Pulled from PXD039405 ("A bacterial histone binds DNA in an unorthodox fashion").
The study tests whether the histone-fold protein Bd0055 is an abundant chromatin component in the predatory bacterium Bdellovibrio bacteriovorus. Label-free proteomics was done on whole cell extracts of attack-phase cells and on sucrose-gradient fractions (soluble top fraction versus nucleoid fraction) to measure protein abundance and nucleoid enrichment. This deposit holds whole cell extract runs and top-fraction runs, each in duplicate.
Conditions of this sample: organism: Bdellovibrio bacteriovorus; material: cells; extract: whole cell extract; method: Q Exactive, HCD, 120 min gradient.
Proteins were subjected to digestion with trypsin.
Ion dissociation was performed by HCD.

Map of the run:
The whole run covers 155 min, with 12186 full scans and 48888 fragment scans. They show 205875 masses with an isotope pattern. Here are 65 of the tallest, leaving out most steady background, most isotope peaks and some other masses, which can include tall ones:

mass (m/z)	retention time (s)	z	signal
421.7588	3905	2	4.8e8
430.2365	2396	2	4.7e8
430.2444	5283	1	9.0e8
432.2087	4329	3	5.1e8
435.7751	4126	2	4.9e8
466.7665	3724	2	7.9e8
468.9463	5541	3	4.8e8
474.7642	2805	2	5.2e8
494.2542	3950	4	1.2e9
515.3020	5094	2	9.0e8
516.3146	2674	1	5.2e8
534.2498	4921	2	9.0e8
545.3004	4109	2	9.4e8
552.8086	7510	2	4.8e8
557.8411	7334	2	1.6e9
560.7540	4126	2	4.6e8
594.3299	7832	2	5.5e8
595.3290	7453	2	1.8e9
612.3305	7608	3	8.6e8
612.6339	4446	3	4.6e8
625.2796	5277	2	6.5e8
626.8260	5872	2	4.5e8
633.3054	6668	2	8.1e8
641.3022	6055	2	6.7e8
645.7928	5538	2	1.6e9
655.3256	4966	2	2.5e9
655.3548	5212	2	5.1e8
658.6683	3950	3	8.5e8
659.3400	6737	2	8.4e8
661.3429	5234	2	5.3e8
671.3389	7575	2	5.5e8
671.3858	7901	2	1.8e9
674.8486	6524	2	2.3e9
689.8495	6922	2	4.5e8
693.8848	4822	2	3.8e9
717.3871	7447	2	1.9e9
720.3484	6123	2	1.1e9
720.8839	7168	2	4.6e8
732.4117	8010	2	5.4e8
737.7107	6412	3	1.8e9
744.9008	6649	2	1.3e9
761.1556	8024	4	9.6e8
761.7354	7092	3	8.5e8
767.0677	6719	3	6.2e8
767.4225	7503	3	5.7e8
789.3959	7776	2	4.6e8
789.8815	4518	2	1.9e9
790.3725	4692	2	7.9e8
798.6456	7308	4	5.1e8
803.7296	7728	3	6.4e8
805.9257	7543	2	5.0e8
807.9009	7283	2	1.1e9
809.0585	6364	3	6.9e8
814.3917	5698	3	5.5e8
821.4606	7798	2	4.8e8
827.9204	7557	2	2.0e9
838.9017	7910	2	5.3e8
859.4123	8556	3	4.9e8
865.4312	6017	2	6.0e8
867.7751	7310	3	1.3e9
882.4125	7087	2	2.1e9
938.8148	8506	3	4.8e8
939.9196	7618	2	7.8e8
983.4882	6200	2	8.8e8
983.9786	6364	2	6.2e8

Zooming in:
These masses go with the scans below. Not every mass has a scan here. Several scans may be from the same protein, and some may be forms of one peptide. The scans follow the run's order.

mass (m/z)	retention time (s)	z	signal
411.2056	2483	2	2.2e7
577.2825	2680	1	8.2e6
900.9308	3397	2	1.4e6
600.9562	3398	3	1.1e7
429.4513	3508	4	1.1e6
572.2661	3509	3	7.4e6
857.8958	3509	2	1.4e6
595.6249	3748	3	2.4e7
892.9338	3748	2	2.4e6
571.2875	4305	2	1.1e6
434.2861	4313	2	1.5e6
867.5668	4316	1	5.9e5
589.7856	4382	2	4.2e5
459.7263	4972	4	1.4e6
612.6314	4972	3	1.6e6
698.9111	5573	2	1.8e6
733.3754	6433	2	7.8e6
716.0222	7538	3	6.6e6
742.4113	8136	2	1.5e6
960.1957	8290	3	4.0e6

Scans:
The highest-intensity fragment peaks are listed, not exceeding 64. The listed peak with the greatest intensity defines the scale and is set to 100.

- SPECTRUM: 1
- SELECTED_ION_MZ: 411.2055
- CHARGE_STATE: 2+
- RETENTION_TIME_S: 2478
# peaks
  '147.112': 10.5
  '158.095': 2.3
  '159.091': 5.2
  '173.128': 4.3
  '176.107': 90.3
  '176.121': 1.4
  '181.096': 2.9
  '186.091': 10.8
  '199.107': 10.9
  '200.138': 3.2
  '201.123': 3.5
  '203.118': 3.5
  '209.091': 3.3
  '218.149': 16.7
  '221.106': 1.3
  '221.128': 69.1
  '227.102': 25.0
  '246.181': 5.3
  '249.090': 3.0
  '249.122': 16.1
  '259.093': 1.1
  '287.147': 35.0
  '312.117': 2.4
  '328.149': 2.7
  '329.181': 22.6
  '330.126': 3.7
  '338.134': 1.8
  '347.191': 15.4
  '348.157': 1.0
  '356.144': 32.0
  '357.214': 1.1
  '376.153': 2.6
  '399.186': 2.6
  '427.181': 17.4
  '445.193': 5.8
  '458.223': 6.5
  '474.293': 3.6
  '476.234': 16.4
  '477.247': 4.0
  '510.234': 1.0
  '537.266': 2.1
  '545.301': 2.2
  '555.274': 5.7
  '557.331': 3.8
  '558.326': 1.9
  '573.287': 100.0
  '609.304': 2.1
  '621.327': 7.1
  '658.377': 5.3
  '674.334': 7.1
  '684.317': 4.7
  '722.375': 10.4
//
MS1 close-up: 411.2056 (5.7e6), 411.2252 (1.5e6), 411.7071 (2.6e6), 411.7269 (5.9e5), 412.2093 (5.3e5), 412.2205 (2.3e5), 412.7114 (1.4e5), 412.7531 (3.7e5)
Ions assigned: y_1 at 147.112; y_2 at 218.149; y_3 at 347.191; y_4 at 476.234; y_5 at 573.287; y_5(2+) at 287.147; y_6 at 674.334; b_2 at 249.122; y_2-H2O at 200.138; y_2-NH3 at 201.123; y_3-H2O at 329.181; y_4-H2O at 458.223; y_5-H2O at 555.274; a_2 at 221.128; TP-H2O internal at 181.096; TP internal at 199.107; PE-H2O internal at 209.091; PE internal at 227.102; EE internal at 259.093; EEA-H2O internal at 312.117; TPE internal at 328.149; EEA internal at 330.126; PEE-H2O internal at 338.134; PEE internal at 356.144; PEEA internal at 427.181
Matches:
#1 FTPEEAK, probability 0.99
Likely interfering peptide: VTM[Oxidation]VEVK, 2+, precursor 411.23. Ions: y_2 at 246.181; b_3 at 348.157; y_4 at 474.293; y_5 at 621.327; y_6 at 722.375

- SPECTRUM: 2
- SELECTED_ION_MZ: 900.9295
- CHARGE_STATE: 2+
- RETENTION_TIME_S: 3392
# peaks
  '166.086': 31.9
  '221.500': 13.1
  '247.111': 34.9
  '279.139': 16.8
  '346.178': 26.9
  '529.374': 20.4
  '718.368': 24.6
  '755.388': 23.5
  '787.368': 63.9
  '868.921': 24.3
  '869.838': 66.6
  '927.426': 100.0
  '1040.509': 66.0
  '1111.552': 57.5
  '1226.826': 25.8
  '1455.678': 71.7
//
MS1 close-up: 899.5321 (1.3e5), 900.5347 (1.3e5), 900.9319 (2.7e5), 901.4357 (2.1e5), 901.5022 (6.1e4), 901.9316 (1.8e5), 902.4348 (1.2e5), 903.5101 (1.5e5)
Ions assigned: y_9 at 927.426; y_10 at 1040.509; y_11 at 1111.552; y_14 at 1455.678; b_2 at 247.111; b_3 at 346.178
Matches:
#1 VM[Oxidation]VSEQALGDANQASHK, probability 0.90

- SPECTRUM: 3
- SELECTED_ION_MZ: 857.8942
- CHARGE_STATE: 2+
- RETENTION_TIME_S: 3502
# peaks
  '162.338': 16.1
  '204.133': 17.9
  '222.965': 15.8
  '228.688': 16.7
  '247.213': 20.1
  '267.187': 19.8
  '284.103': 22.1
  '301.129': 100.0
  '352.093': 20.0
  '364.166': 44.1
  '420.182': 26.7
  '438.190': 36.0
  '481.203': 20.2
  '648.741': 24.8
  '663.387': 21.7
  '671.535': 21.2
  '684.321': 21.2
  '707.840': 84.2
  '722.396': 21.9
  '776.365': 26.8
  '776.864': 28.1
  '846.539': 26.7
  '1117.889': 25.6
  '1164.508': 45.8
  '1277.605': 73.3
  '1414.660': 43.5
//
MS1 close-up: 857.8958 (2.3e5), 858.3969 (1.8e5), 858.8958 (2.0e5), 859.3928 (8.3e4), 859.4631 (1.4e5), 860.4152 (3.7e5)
Ions assigned: y_2 at 204.133; y_3 at 364.166; y_11 at 1164.508; y_12 at 1277.605; y_13 at 1414.660; y_13(2+) at 707.840; y_14(2+) at 776.365; b_2 at 301.129; b_3 at 438.190; b_3-H2O at 420.182; HLDD internal at 481.203; y_14(2+) 13C at 776.864
Matches:
#1 YHHLDDASIVEAC[Carbamidomethyl]GK, probability 0.90

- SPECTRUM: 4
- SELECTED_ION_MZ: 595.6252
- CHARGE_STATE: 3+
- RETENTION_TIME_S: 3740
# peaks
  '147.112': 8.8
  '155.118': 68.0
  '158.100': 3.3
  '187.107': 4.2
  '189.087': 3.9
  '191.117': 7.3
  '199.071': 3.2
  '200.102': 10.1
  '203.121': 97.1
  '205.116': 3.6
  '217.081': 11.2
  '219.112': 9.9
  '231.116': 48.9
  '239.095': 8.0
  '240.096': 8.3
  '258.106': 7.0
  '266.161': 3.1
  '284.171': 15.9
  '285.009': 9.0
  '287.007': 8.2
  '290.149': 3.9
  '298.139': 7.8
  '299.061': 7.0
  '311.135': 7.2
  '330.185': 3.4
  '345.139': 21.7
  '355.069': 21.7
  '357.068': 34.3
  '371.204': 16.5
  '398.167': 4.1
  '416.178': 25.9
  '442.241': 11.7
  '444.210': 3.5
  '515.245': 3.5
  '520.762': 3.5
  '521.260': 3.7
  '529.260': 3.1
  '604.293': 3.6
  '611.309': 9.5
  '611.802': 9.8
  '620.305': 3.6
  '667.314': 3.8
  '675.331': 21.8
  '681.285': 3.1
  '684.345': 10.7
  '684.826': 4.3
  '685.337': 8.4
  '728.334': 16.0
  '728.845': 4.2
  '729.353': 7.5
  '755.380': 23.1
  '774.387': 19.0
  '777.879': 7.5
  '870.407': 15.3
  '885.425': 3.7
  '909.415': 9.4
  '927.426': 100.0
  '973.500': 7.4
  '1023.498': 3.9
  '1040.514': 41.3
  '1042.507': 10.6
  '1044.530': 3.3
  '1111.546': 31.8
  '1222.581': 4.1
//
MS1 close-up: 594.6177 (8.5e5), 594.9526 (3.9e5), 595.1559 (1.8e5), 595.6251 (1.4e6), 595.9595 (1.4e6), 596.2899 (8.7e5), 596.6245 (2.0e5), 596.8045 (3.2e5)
Relative to scan 2, the neutral mass is about 15.99 Da lighter. Recurring here: scan 2's y_9, y_10 and y_11. Moved by the same mass: that scan's b_2 to 231.116, b_3 to 330.185.
Ions assigned: y_1 at 147.112; y_2 at 284.171; y_3 at 371.204; y_4 at 442.241; y_6 at 684.345; y_7 at 755.380; y_8 at 870.407; y_9 at 927.426; y_10 at 1040.514; y_10(2+) at 520.762; y_11 at 1111.546; y_12(2+) at 620.305; y_13(2+) at 684.826; y_15(2+) at 777.879; b_2 at 231.116; b_3 at 330.185; y_2-H2O at 266.161; y_6-NH3 at 667.314; y_9-H2O at 909.415; y_12-NH3 at 1222.581; y_12-H2O(2+) at 611.309; y_12-NH3(2+) at 611.802; a_2 at 203.121; VS internal at 187.107; SE-CO internal at 189.087; SE-H2O internal at 199.071; QA internal at 200.102; SE internal at 217.081; EQ-H2O internal at 240.096; EQ internal at 258.106; SEQ internal at 345.139; SEQA internal at 416.178; VSEQ internal at 444.210; y_10(2+) 13C at 521.260
Matches:
#1 VMVSEQALGDANQASHK, probability 0.99

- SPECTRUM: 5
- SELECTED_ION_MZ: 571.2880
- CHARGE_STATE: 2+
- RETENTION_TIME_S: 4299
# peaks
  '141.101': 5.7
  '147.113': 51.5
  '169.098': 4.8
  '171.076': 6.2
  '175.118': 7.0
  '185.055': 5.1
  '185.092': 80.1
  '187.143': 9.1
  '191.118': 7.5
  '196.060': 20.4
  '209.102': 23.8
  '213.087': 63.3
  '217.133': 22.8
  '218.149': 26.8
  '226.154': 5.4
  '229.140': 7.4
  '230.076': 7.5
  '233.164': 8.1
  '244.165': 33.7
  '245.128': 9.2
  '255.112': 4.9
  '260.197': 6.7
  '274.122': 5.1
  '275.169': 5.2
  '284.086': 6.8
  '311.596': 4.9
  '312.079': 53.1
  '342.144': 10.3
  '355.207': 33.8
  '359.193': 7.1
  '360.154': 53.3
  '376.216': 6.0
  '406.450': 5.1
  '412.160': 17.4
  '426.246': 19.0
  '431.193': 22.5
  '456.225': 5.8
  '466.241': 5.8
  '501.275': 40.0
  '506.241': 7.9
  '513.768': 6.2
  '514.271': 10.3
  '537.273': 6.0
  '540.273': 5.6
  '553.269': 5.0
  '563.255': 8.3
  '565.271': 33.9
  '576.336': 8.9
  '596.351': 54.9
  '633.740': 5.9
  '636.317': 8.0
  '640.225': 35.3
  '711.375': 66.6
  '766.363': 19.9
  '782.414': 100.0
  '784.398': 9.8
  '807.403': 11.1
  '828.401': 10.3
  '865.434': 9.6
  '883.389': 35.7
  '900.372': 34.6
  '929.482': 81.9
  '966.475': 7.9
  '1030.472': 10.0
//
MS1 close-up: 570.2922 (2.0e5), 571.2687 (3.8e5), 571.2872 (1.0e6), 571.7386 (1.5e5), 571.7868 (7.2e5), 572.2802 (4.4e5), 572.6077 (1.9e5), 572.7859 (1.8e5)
Ions assigned: y_1 at 147.113; y_2 at 218.149; y_3 at 355.207; y_4 at 426.246; y_6 at 596.351; y_7 at 711.375; y_8 at 782.414; y_9 at 929.482; y_10(2+) at 513.768; b_2 at 213.087; b_3 at 360.154; b_4 at 431.193; b_3-H2O at 342.144; a_2 at 185.092; AH internal at 209.102; PF-CO internal at 217.133; PF internal at 245.128
Matches:
#1 DPFADGLAHAK, probability 0.99

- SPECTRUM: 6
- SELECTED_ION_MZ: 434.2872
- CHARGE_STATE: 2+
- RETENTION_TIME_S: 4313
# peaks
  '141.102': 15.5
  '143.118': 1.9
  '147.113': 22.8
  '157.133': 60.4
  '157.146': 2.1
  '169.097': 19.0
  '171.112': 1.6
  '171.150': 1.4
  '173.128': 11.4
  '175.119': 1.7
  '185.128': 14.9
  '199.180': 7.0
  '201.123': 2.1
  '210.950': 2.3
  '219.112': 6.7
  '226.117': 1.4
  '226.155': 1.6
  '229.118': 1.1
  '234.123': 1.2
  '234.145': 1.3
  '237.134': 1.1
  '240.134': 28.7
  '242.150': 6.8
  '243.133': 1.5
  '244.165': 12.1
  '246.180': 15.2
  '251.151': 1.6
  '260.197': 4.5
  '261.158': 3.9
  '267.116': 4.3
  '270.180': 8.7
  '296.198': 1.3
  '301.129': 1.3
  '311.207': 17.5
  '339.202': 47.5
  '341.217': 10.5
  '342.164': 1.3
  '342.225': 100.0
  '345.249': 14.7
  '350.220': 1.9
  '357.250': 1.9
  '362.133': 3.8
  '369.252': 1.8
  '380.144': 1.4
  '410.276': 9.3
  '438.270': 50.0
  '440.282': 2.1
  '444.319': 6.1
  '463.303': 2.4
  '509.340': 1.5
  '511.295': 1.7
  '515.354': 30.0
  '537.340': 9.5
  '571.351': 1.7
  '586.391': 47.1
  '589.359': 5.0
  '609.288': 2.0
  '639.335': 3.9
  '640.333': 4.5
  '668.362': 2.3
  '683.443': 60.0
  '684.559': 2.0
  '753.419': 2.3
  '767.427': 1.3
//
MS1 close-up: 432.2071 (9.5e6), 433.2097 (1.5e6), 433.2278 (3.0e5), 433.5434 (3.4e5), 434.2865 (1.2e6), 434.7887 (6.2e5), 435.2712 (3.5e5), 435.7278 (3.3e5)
Ions assigned: y_1 at 147.113; y_2 at 246.180; y_3 at 345.249; y_4 at 444.319; y_5 at 515.354; y_6 at 586.391; y_7 at 683.443; y_7(2+) at 342.225; b_2 at 185.128; a_2 at 157.133; PA-CO internal at 141.102; AV-CO internal at 143.118; PA internal at 169.097; AV internal at 171.112; PAA internal at 240.134; AAV internal at 242.150; AVV internal at 270.180; PAAV internal at 339.202; AAVV internal at 341.217; AVVV internal at 369.252; PAAVV internal at 438.270; PAAVVV internal at 537.340
Matches:
#1 ALPAAVVVK, probability 0.99

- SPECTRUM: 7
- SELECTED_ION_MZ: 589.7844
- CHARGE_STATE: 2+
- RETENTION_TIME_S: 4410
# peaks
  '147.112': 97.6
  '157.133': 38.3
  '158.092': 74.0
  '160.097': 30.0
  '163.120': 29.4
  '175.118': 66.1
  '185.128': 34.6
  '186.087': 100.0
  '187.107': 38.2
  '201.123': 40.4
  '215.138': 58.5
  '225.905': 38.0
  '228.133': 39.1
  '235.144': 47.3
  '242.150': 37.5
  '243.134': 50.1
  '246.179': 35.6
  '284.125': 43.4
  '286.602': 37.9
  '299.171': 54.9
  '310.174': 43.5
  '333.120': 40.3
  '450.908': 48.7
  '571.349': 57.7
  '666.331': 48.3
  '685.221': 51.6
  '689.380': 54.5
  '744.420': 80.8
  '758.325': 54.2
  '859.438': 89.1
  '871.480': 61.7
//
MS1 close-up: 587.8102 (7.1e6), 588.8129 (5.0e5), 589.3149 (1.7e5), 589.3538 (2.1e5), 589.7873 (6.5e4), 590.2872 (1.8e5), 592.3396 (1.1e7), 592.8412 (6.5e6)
Ions assigned: no ion series assigned
Matches: no reliable match

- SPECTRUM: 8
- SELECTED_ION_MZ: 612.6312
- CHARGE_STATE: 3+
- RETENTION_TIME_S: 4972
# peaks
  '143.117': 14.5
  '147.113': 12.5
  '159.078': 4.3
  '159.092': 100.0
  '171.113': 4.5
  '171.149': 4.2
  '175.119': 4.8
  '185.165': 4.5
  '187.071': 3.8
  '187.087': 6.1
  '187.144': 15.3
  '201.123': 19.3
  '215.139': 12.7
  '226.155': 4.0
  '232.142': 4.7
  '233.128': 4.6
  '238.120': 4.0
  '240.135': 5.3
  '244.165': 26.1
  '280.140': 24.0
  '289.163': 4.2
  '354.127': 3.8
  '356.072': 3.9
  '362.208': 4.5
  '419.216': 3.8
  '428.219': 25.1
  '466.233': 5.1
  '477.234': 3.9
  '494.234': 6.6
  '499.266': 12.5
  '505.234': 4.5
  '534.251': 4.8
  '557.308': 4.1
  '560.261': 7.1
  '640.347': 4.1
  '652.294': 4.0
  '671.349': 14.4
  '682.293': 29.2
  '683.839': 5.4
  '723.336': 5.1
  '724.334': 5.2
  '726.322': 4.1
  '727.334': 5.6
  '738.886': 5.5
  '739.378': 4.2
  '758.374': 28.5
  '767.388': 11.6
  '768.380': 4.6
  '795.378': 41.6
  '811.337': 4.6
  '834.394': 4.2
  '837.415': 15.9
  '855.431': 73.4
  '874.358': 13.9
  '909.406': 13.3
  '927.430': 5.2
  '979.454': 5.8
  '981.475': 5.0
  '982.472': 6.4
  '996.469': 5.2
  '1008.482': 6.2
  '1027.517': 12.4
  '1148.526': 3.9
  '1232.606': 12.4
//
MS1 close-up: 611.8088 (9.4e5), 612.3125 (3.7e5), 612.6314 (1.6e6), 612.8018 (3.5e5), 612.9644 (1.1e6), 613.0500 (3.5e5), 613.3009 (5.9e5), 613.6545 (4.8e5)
Ions assigned: y_1 at 147.113; y_3 at 362.208; y_4 at 499.266; y_6 at 671.349; y_7 at 758.374; y_8 at 855.431; y_8(2+) at 428.219; b_3 at 280.140; b_6 at 682.293; b_7 at 795.378; y_8-H2O at 837.415; y_8-H2O(2+) at 419.216; a_7 at 767.388; SA internal at 159.078; PSATH internal at 494.234; W immonium at 159.092
Matches:
#1 AAHWTDLWPSATHSQK, probability 0.99

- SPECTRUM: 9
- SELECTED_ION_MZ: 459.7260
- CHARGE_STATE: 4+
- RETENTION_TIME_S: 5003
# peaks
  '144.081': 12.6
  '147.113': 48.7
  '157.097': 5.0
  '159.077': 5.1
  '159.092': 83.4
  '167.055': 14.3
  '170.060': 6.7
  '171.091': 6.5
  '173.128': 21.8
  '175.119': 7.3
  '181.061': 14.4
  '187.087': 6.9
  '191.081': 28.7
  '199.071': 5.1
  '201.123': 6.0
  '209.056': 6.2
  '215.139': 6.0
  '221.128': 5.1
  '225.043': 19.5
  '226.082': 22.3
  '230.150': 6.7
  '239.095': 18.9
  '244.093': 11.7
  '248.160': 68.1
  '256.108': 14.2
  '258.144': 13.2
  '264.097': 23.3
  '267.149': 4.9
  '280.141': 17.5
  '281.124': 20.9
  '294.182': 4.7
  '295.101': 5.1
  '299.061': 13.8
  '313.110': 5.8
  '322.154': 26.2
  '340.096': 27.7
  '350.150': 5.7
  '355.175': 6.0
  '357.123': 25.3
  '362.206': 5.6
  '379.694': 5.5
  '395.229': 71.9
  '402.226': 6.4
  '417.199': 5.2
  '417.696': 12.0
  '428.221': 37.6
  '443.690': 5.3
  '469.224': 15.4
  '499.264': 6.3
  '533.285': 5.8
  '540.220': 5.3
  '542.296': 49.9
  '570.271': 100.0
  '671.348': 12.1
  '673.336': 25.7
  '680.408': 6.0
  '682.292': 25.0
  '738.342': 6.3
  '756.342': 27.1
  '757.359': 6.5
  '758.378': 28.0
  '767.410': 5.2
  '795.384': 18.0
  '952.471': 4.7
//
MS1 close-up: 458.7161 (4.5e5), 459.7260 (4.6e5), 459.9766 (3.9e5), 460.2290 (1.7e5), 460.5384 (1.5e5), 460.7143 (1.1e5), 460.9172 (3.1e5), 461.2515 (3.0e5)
Same neutral mass as scan 8, in a different charge state. The peaks in common include that scan's b_6, b_7, y_1, y_3, y_4, y_6, y_7 and y_8(2+).
Ions assigned: y_1 at 147.113; y_3 at 362.206; y_4 at 499.264; y_6 at 671.348; y_7 at 758.378; y_7(2+) at 379.694; y_8(2+) at 428.221; b_3 at 280.141; b_6 at 682.292; b_7 at 795.384; y_2-NH3 at 258.144; HWTD internal at 540.220; W immonium at 159.092
Matches:
#1 AAHWTDLWPSATHSQK, probability 0.99

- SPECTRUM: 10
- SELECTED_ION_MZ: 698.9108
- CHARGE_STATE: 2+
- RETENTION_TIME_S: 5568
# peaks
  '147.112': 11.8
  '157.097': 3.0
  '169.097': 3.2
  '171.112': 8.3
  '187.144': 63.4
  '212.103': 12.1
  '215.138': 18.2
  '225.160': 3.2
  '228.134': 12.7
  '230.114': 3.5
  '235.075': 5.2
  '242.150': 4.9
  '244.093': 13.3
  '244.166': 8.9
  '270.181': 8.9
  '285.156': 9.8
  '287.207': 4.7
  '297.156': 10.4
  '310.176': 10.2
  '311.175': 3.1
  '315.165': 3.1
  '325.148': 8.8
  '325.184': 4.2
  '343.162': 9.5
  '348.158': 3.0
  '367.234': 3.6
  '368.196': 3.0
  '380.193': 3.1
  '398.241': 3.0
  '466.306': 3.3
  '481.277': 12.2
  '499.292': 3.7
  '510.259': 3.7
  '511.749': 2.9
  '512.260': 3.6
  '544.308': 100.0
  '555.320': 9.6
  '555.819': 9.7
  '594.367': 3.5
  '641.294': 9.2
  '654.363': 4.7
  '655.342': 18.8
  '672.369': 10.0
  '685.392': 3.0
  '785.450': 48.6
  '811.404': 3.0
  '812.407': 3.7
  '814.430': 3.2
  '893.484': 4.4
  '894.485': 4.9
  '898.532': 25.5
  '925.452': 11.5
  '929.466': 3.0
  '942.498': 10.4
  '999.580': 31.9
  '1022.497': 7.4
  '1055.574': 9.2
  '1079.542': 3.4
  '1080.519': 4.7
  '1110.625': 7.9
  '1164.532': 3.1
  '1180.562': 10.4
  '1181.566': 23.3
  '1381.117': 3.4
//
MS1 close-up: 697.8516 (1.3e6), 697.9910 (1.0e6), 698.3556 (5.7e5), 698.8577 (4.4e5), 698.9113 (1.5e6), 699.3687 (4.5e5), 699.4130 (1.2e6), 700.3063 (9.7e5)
Ions assigned: y_1 at 147.112; y_6 at 544.308; y_7 at 672.369; y_8 at 785.450; y_9 at 898.532; y_10 at 999.580; b_2 at 171.112; b_3 at 270.181; b_4 at 398.241; b_5 at 499.292; y_7-H2O at 654.363; y_7-NH3 at 655.342; y_11-NH3 at 1110.625; y_11-H2O(2+) at 555.320; b_5-H2O at 481.277; b_6-H2O at 594.367; GV internal at 157.097; PGG internal at 212.103; VQ internal at 228.134; QT internal at 230.114; IQ internal at 242.150; GVQ internal at 285.156; y_11-H2O(2+) 13C at 555.819
Matches:
#1 LGVQTIIQPGGSVK, probability 0.99
Likely interfering peptide: TITGPNGLMAEYK, 2+, precursor 697.85. Ions: b_2 at 215.138; y_2 at 310.176; y_4 at 510.259; y_5 at 641.294; y_7 at 811.404; y_9 at 1022.497; y_11 at 1180.562

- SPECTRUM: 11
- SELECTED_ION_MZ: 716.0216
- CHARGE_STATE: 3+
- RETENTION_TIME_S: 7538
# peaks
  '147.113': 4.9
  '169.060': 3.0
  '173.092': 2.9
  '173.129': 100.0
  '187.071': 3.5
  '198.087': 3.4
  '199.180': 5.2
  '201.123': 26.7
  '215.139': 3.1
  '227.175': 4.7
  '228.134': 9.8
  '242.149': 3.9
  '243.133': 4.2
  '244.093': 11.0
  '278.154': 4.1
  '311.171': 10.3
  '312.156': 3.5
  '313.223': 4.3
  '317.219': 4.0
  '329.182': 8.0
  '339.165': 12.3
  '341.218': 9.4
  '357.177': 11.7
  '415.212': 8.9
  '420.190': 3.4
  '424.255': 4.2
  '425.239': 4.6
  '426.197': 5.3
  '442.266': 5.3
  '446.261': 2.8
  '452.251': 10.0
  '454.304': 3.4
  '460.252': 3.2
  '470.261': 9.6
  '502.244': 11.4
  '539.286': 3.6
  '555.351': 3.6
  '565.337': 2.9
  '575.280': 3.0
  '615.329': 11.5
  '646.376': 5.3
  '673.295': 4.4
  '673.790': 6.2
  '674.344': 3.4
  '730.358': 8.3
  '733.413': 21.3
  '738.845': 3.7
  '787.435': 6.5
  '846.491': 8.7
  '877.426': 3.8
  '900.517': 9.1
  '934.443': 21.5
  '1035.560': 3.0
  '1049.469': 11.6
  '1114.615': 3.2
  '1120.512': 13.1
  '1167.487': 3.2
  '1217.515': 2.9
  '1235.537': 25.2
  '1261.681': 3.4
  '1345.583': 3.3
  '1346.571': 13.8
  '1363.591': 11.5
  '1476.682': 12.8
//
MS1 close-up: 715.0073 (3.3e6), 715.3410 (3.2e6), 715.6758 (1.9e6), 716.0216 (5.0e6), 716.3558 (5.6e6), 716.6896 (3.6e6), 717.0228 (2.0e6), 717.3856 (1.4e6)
Ions assigned: y_1 at 147.113; y_2 at 278.154; y_3 at 415.212; y_4 at 502.244; y_5 at 615.329; y_6 at 730.358; y_7 at 877.426; y_8 at 934.443; y_9 at 1049.469; y_10 at 1120.512; y_11 at 1235.537; y_12 at 1363.591; y_13 at 1476.682; y_13(2+) at 738.845; b_2 at 201.123; y_11-H2O at 1217.515; y_12-H2O at 1345.583; y_12-NH3 at 1346.571; y_12-H2O(2+) at 673.295; y_12-NH3(2+) at 673.790; b_3-H2O at 312.156; b_5-H2O at 426.197; b_6-H2O at 539.286; a_2 at 173.129; EG-H2O internal at 169.060; EG internal at 187.071; LL-CO internal at 199.180; IE-CO internal at 215.139; LL internal at 227.175; GGL internal at 228.134; LQ internal at 242.149; IE internal at 243.133; QD internal at 244.093; GGLL internal at 341.218; LQD internal at 357.177; LLQD internal at 470.261
Matches:
#1 SIEGGLLLQDADGFDLSHMK, probability 0.99

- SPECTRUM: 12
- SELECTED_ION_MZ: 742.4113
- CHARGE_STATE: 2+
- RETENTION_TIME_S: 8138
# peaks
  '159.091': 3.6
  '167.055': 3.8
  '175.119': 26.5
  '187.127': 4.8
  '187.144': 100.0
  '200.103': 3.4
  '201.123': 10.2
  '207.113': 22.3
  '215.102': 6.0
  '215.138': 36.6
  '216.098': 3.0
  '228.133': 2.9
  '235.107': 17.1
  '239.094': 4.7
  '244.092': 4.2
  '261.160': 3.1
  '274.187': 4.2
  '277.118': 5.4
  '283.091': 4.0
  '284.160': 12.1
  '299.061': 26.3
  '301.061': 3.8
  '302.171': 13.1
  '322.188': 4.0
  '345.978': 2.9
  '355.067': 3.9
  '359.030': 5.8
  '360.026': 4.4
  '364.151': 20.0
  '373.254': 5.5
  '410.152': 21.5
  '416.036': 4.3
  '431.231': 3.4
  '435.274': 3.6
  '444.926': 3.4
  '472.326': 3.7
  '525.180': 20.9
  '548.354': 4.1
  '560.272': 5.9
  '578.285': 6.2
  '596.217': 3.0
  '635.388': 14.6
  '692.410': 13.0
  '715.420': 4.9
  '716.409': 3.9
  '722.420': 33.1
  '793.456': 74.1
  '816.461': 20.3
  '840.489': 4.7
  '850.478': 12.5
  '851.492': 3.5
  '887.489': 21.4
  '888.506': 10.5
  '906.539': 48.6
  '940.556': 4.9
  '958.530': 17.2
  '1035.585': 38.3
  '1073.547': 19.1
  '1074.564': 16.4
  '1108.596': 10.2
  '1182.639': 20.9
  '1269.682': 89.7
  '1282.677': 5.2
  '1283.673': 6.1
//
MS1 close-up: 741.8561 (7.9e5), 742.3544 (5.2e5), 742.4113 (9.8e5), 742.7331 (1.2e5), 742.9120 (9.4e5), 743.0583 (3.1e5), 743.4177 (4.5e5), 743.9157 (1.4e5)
Ions assigned: y_1 at 175.119; y_2 at 322.188; y_3 at 435.274; y_4 at 548.354; y_5 at 635.388; y_6 at 722.420; y_7 at 793.456; y_8 at 906.539; y_9 at 1035.585; y_10 at 1182.639; y_11 at 1269.682; b_2 at 215.138; b_3 at 302.171; b_5 at 578.285; b_3-H2O at 284.160; b_4-H2O at 431.231; b_5-H2O at 560.272; a_2 at 187.144; IS internal at 201.123; SF-CO internal at 207.113; SF internal at 235.107; LF internal at 261.160; FE internal at 277.118; SFE internal at 364.151
Matches:
#1 TISFEIASSLLFR, probability 0.99

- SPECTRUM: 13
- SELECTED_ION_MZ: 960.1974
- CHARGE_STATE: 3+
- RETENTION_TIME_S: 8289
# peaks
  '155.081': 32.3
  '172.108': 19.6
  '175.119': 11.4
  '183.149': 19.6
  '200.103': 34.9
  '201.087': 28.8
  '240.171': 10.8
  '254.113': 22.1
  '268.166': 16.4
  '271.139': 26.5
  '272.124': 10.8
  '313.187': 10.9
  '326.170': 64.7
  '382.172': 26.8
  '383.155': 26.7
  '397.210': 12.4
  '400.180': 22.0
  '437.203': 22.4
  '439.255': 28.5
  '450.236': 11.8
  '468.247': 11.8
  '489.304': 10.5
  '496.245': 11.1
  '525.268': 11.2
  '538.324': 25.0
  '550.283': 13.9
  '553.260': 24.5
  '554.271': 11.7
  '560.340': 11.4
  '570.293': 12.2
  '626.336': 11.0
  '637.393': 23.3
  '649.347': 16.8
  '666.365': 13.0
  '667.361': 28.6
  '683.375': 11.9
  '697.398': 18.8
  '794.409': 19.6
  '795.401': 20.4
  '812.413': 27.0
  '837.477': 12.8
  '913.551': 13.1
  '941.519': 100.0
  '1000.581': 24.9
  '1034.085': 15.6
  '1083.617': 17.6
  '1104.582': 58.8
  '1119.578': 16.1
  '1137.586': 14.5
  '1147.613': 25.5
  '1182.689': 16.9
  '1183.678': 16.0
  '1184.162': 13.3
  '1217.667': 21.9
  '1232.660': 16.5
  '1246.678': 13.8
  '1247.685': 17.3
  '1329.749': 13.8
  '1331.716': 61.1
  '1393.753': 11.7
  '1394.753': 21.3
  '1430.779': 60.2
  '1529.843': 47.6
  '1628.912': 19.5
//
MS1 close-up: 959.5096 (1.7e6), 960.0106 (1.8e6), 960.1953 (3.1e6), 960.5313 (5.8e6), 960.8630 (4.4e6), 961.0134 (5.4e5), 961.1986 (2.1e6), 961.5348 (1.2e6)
Ions assigned: y_4 at 489.304; y_5 at 560.340; y_6 at 697.398; y_8 at 941.519; y_9 at 1104.582; y_10 at 1217.667; y_11 at 1331.716; y_11(2+) at 666.365; y_12 at 1430.779; y_13 at 1529.843; y_14 at 1628.912; y_18(2+) at 1034.085; b_2 at 200.103; b_3 at 271.139; b_4 at 400.180; b_6 at 570.293; b_7 at 683.375; b_8 at 812.413; b_11 at 1137.586; b_3-NH3 at 254.113; b_4-H2O at 382.172; b_4-NH3 at 383.155; b_5-NH3 at 496.245; b_6-NH3 at 553.260; b_8-H2O at 794.409; b_11-H2O at 1119.578; b_12-H2O at 1232.660; a_2 at 172.108; AE internal at 201.087; AAE internal at 272.124; VVN internal at 313.187; PID internal at 326.170; PIDL internal at 439.255; PIDLV internal at 538.324; PFHAT internal at 554.271; PIDLVV internal at 637.393
Matches:
#1 QAAELGIEPIDLVVVNLYPFHATLQK, probability 0.99
Likely interfering peptide: GPIEQFVM[Oxidation]SGNVLELLR, 2+, precursor 959.51. Ions: b_2 at 155.081; y_1 at 175.119; b_3 at 268.166; b_4 at 397.210; b_5 at 525.268; y_8 at 913.551; y_9 at 1000.581; y_10 at 1147.613; y_11 at 1246.678; y_12 at 1393.753

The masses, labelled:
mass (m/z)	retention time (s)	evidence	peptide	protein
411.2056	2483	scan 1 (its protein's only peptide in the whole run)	FTPEEAK	Putative methyl accepting chemotaxis protein (Q6MLY0) (rests on one peptide)
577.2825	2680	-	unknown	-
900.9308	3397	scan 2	VM[Oxidation]VSEQALGDANQASHK	ace
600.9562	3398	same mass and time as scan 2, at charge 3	VM[Oxidation]VSEQALGDANQASHK	ace
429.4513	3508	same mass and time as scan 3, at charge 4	YHHLDDASIVEAC[Carbamidomethyl]GK	ace
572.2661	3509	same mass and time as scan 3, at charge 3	YHHLDDASIVEAC[Carbamidomethyl]GK	ace
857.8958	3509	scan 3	YHHLDDASIVEAC[Carbamidomethyl]GK	ace
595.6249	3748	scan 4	VMVSEQALGDANQASHK	ace
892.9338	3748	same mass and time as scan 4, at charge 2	VMVSEQALGDANQASHK	ace
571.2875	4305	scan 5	DPFADGLAHAK	purH
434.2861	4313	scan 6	ALPAAVVVK	purH
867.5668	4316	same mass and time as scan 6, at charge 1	ALPAAVVVK	purH
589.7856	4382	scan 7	unknown	-
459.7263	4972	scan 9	AAHWTDLWPSATHSQK	ace
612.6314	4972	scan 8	AAHWTDLWPSATHSQK	ace
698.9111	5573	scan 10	LGVQTIIQPGGSVK	purH
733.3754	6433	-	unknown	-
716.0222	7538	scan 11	SIEGGLLLQDADGFDLSHMK	purH
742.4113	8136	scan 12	TISFEIASSLLFR	purH
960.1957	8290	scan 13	QAAELGIEPIDLVVVNLYPFHATLQK	purH

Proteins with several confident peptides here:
- Scans 2, 3, 4, 8 and 9: 3 peptides of Pyruvate dehydrogenase E1 component (ace, Q6MQR6). These scans cover residues 881-895 and 905-937 of its 938 residues.
- Scans 5, 6, 10, 11, 12 and 13: 6 peptides of Bifunctional purine biosynthesis protein PurH (purH, Q6MIZ2). These scans cover residues 67-79, 88-113, 215-225, 258-266, 355-374 and 469-482 of its 507 residues.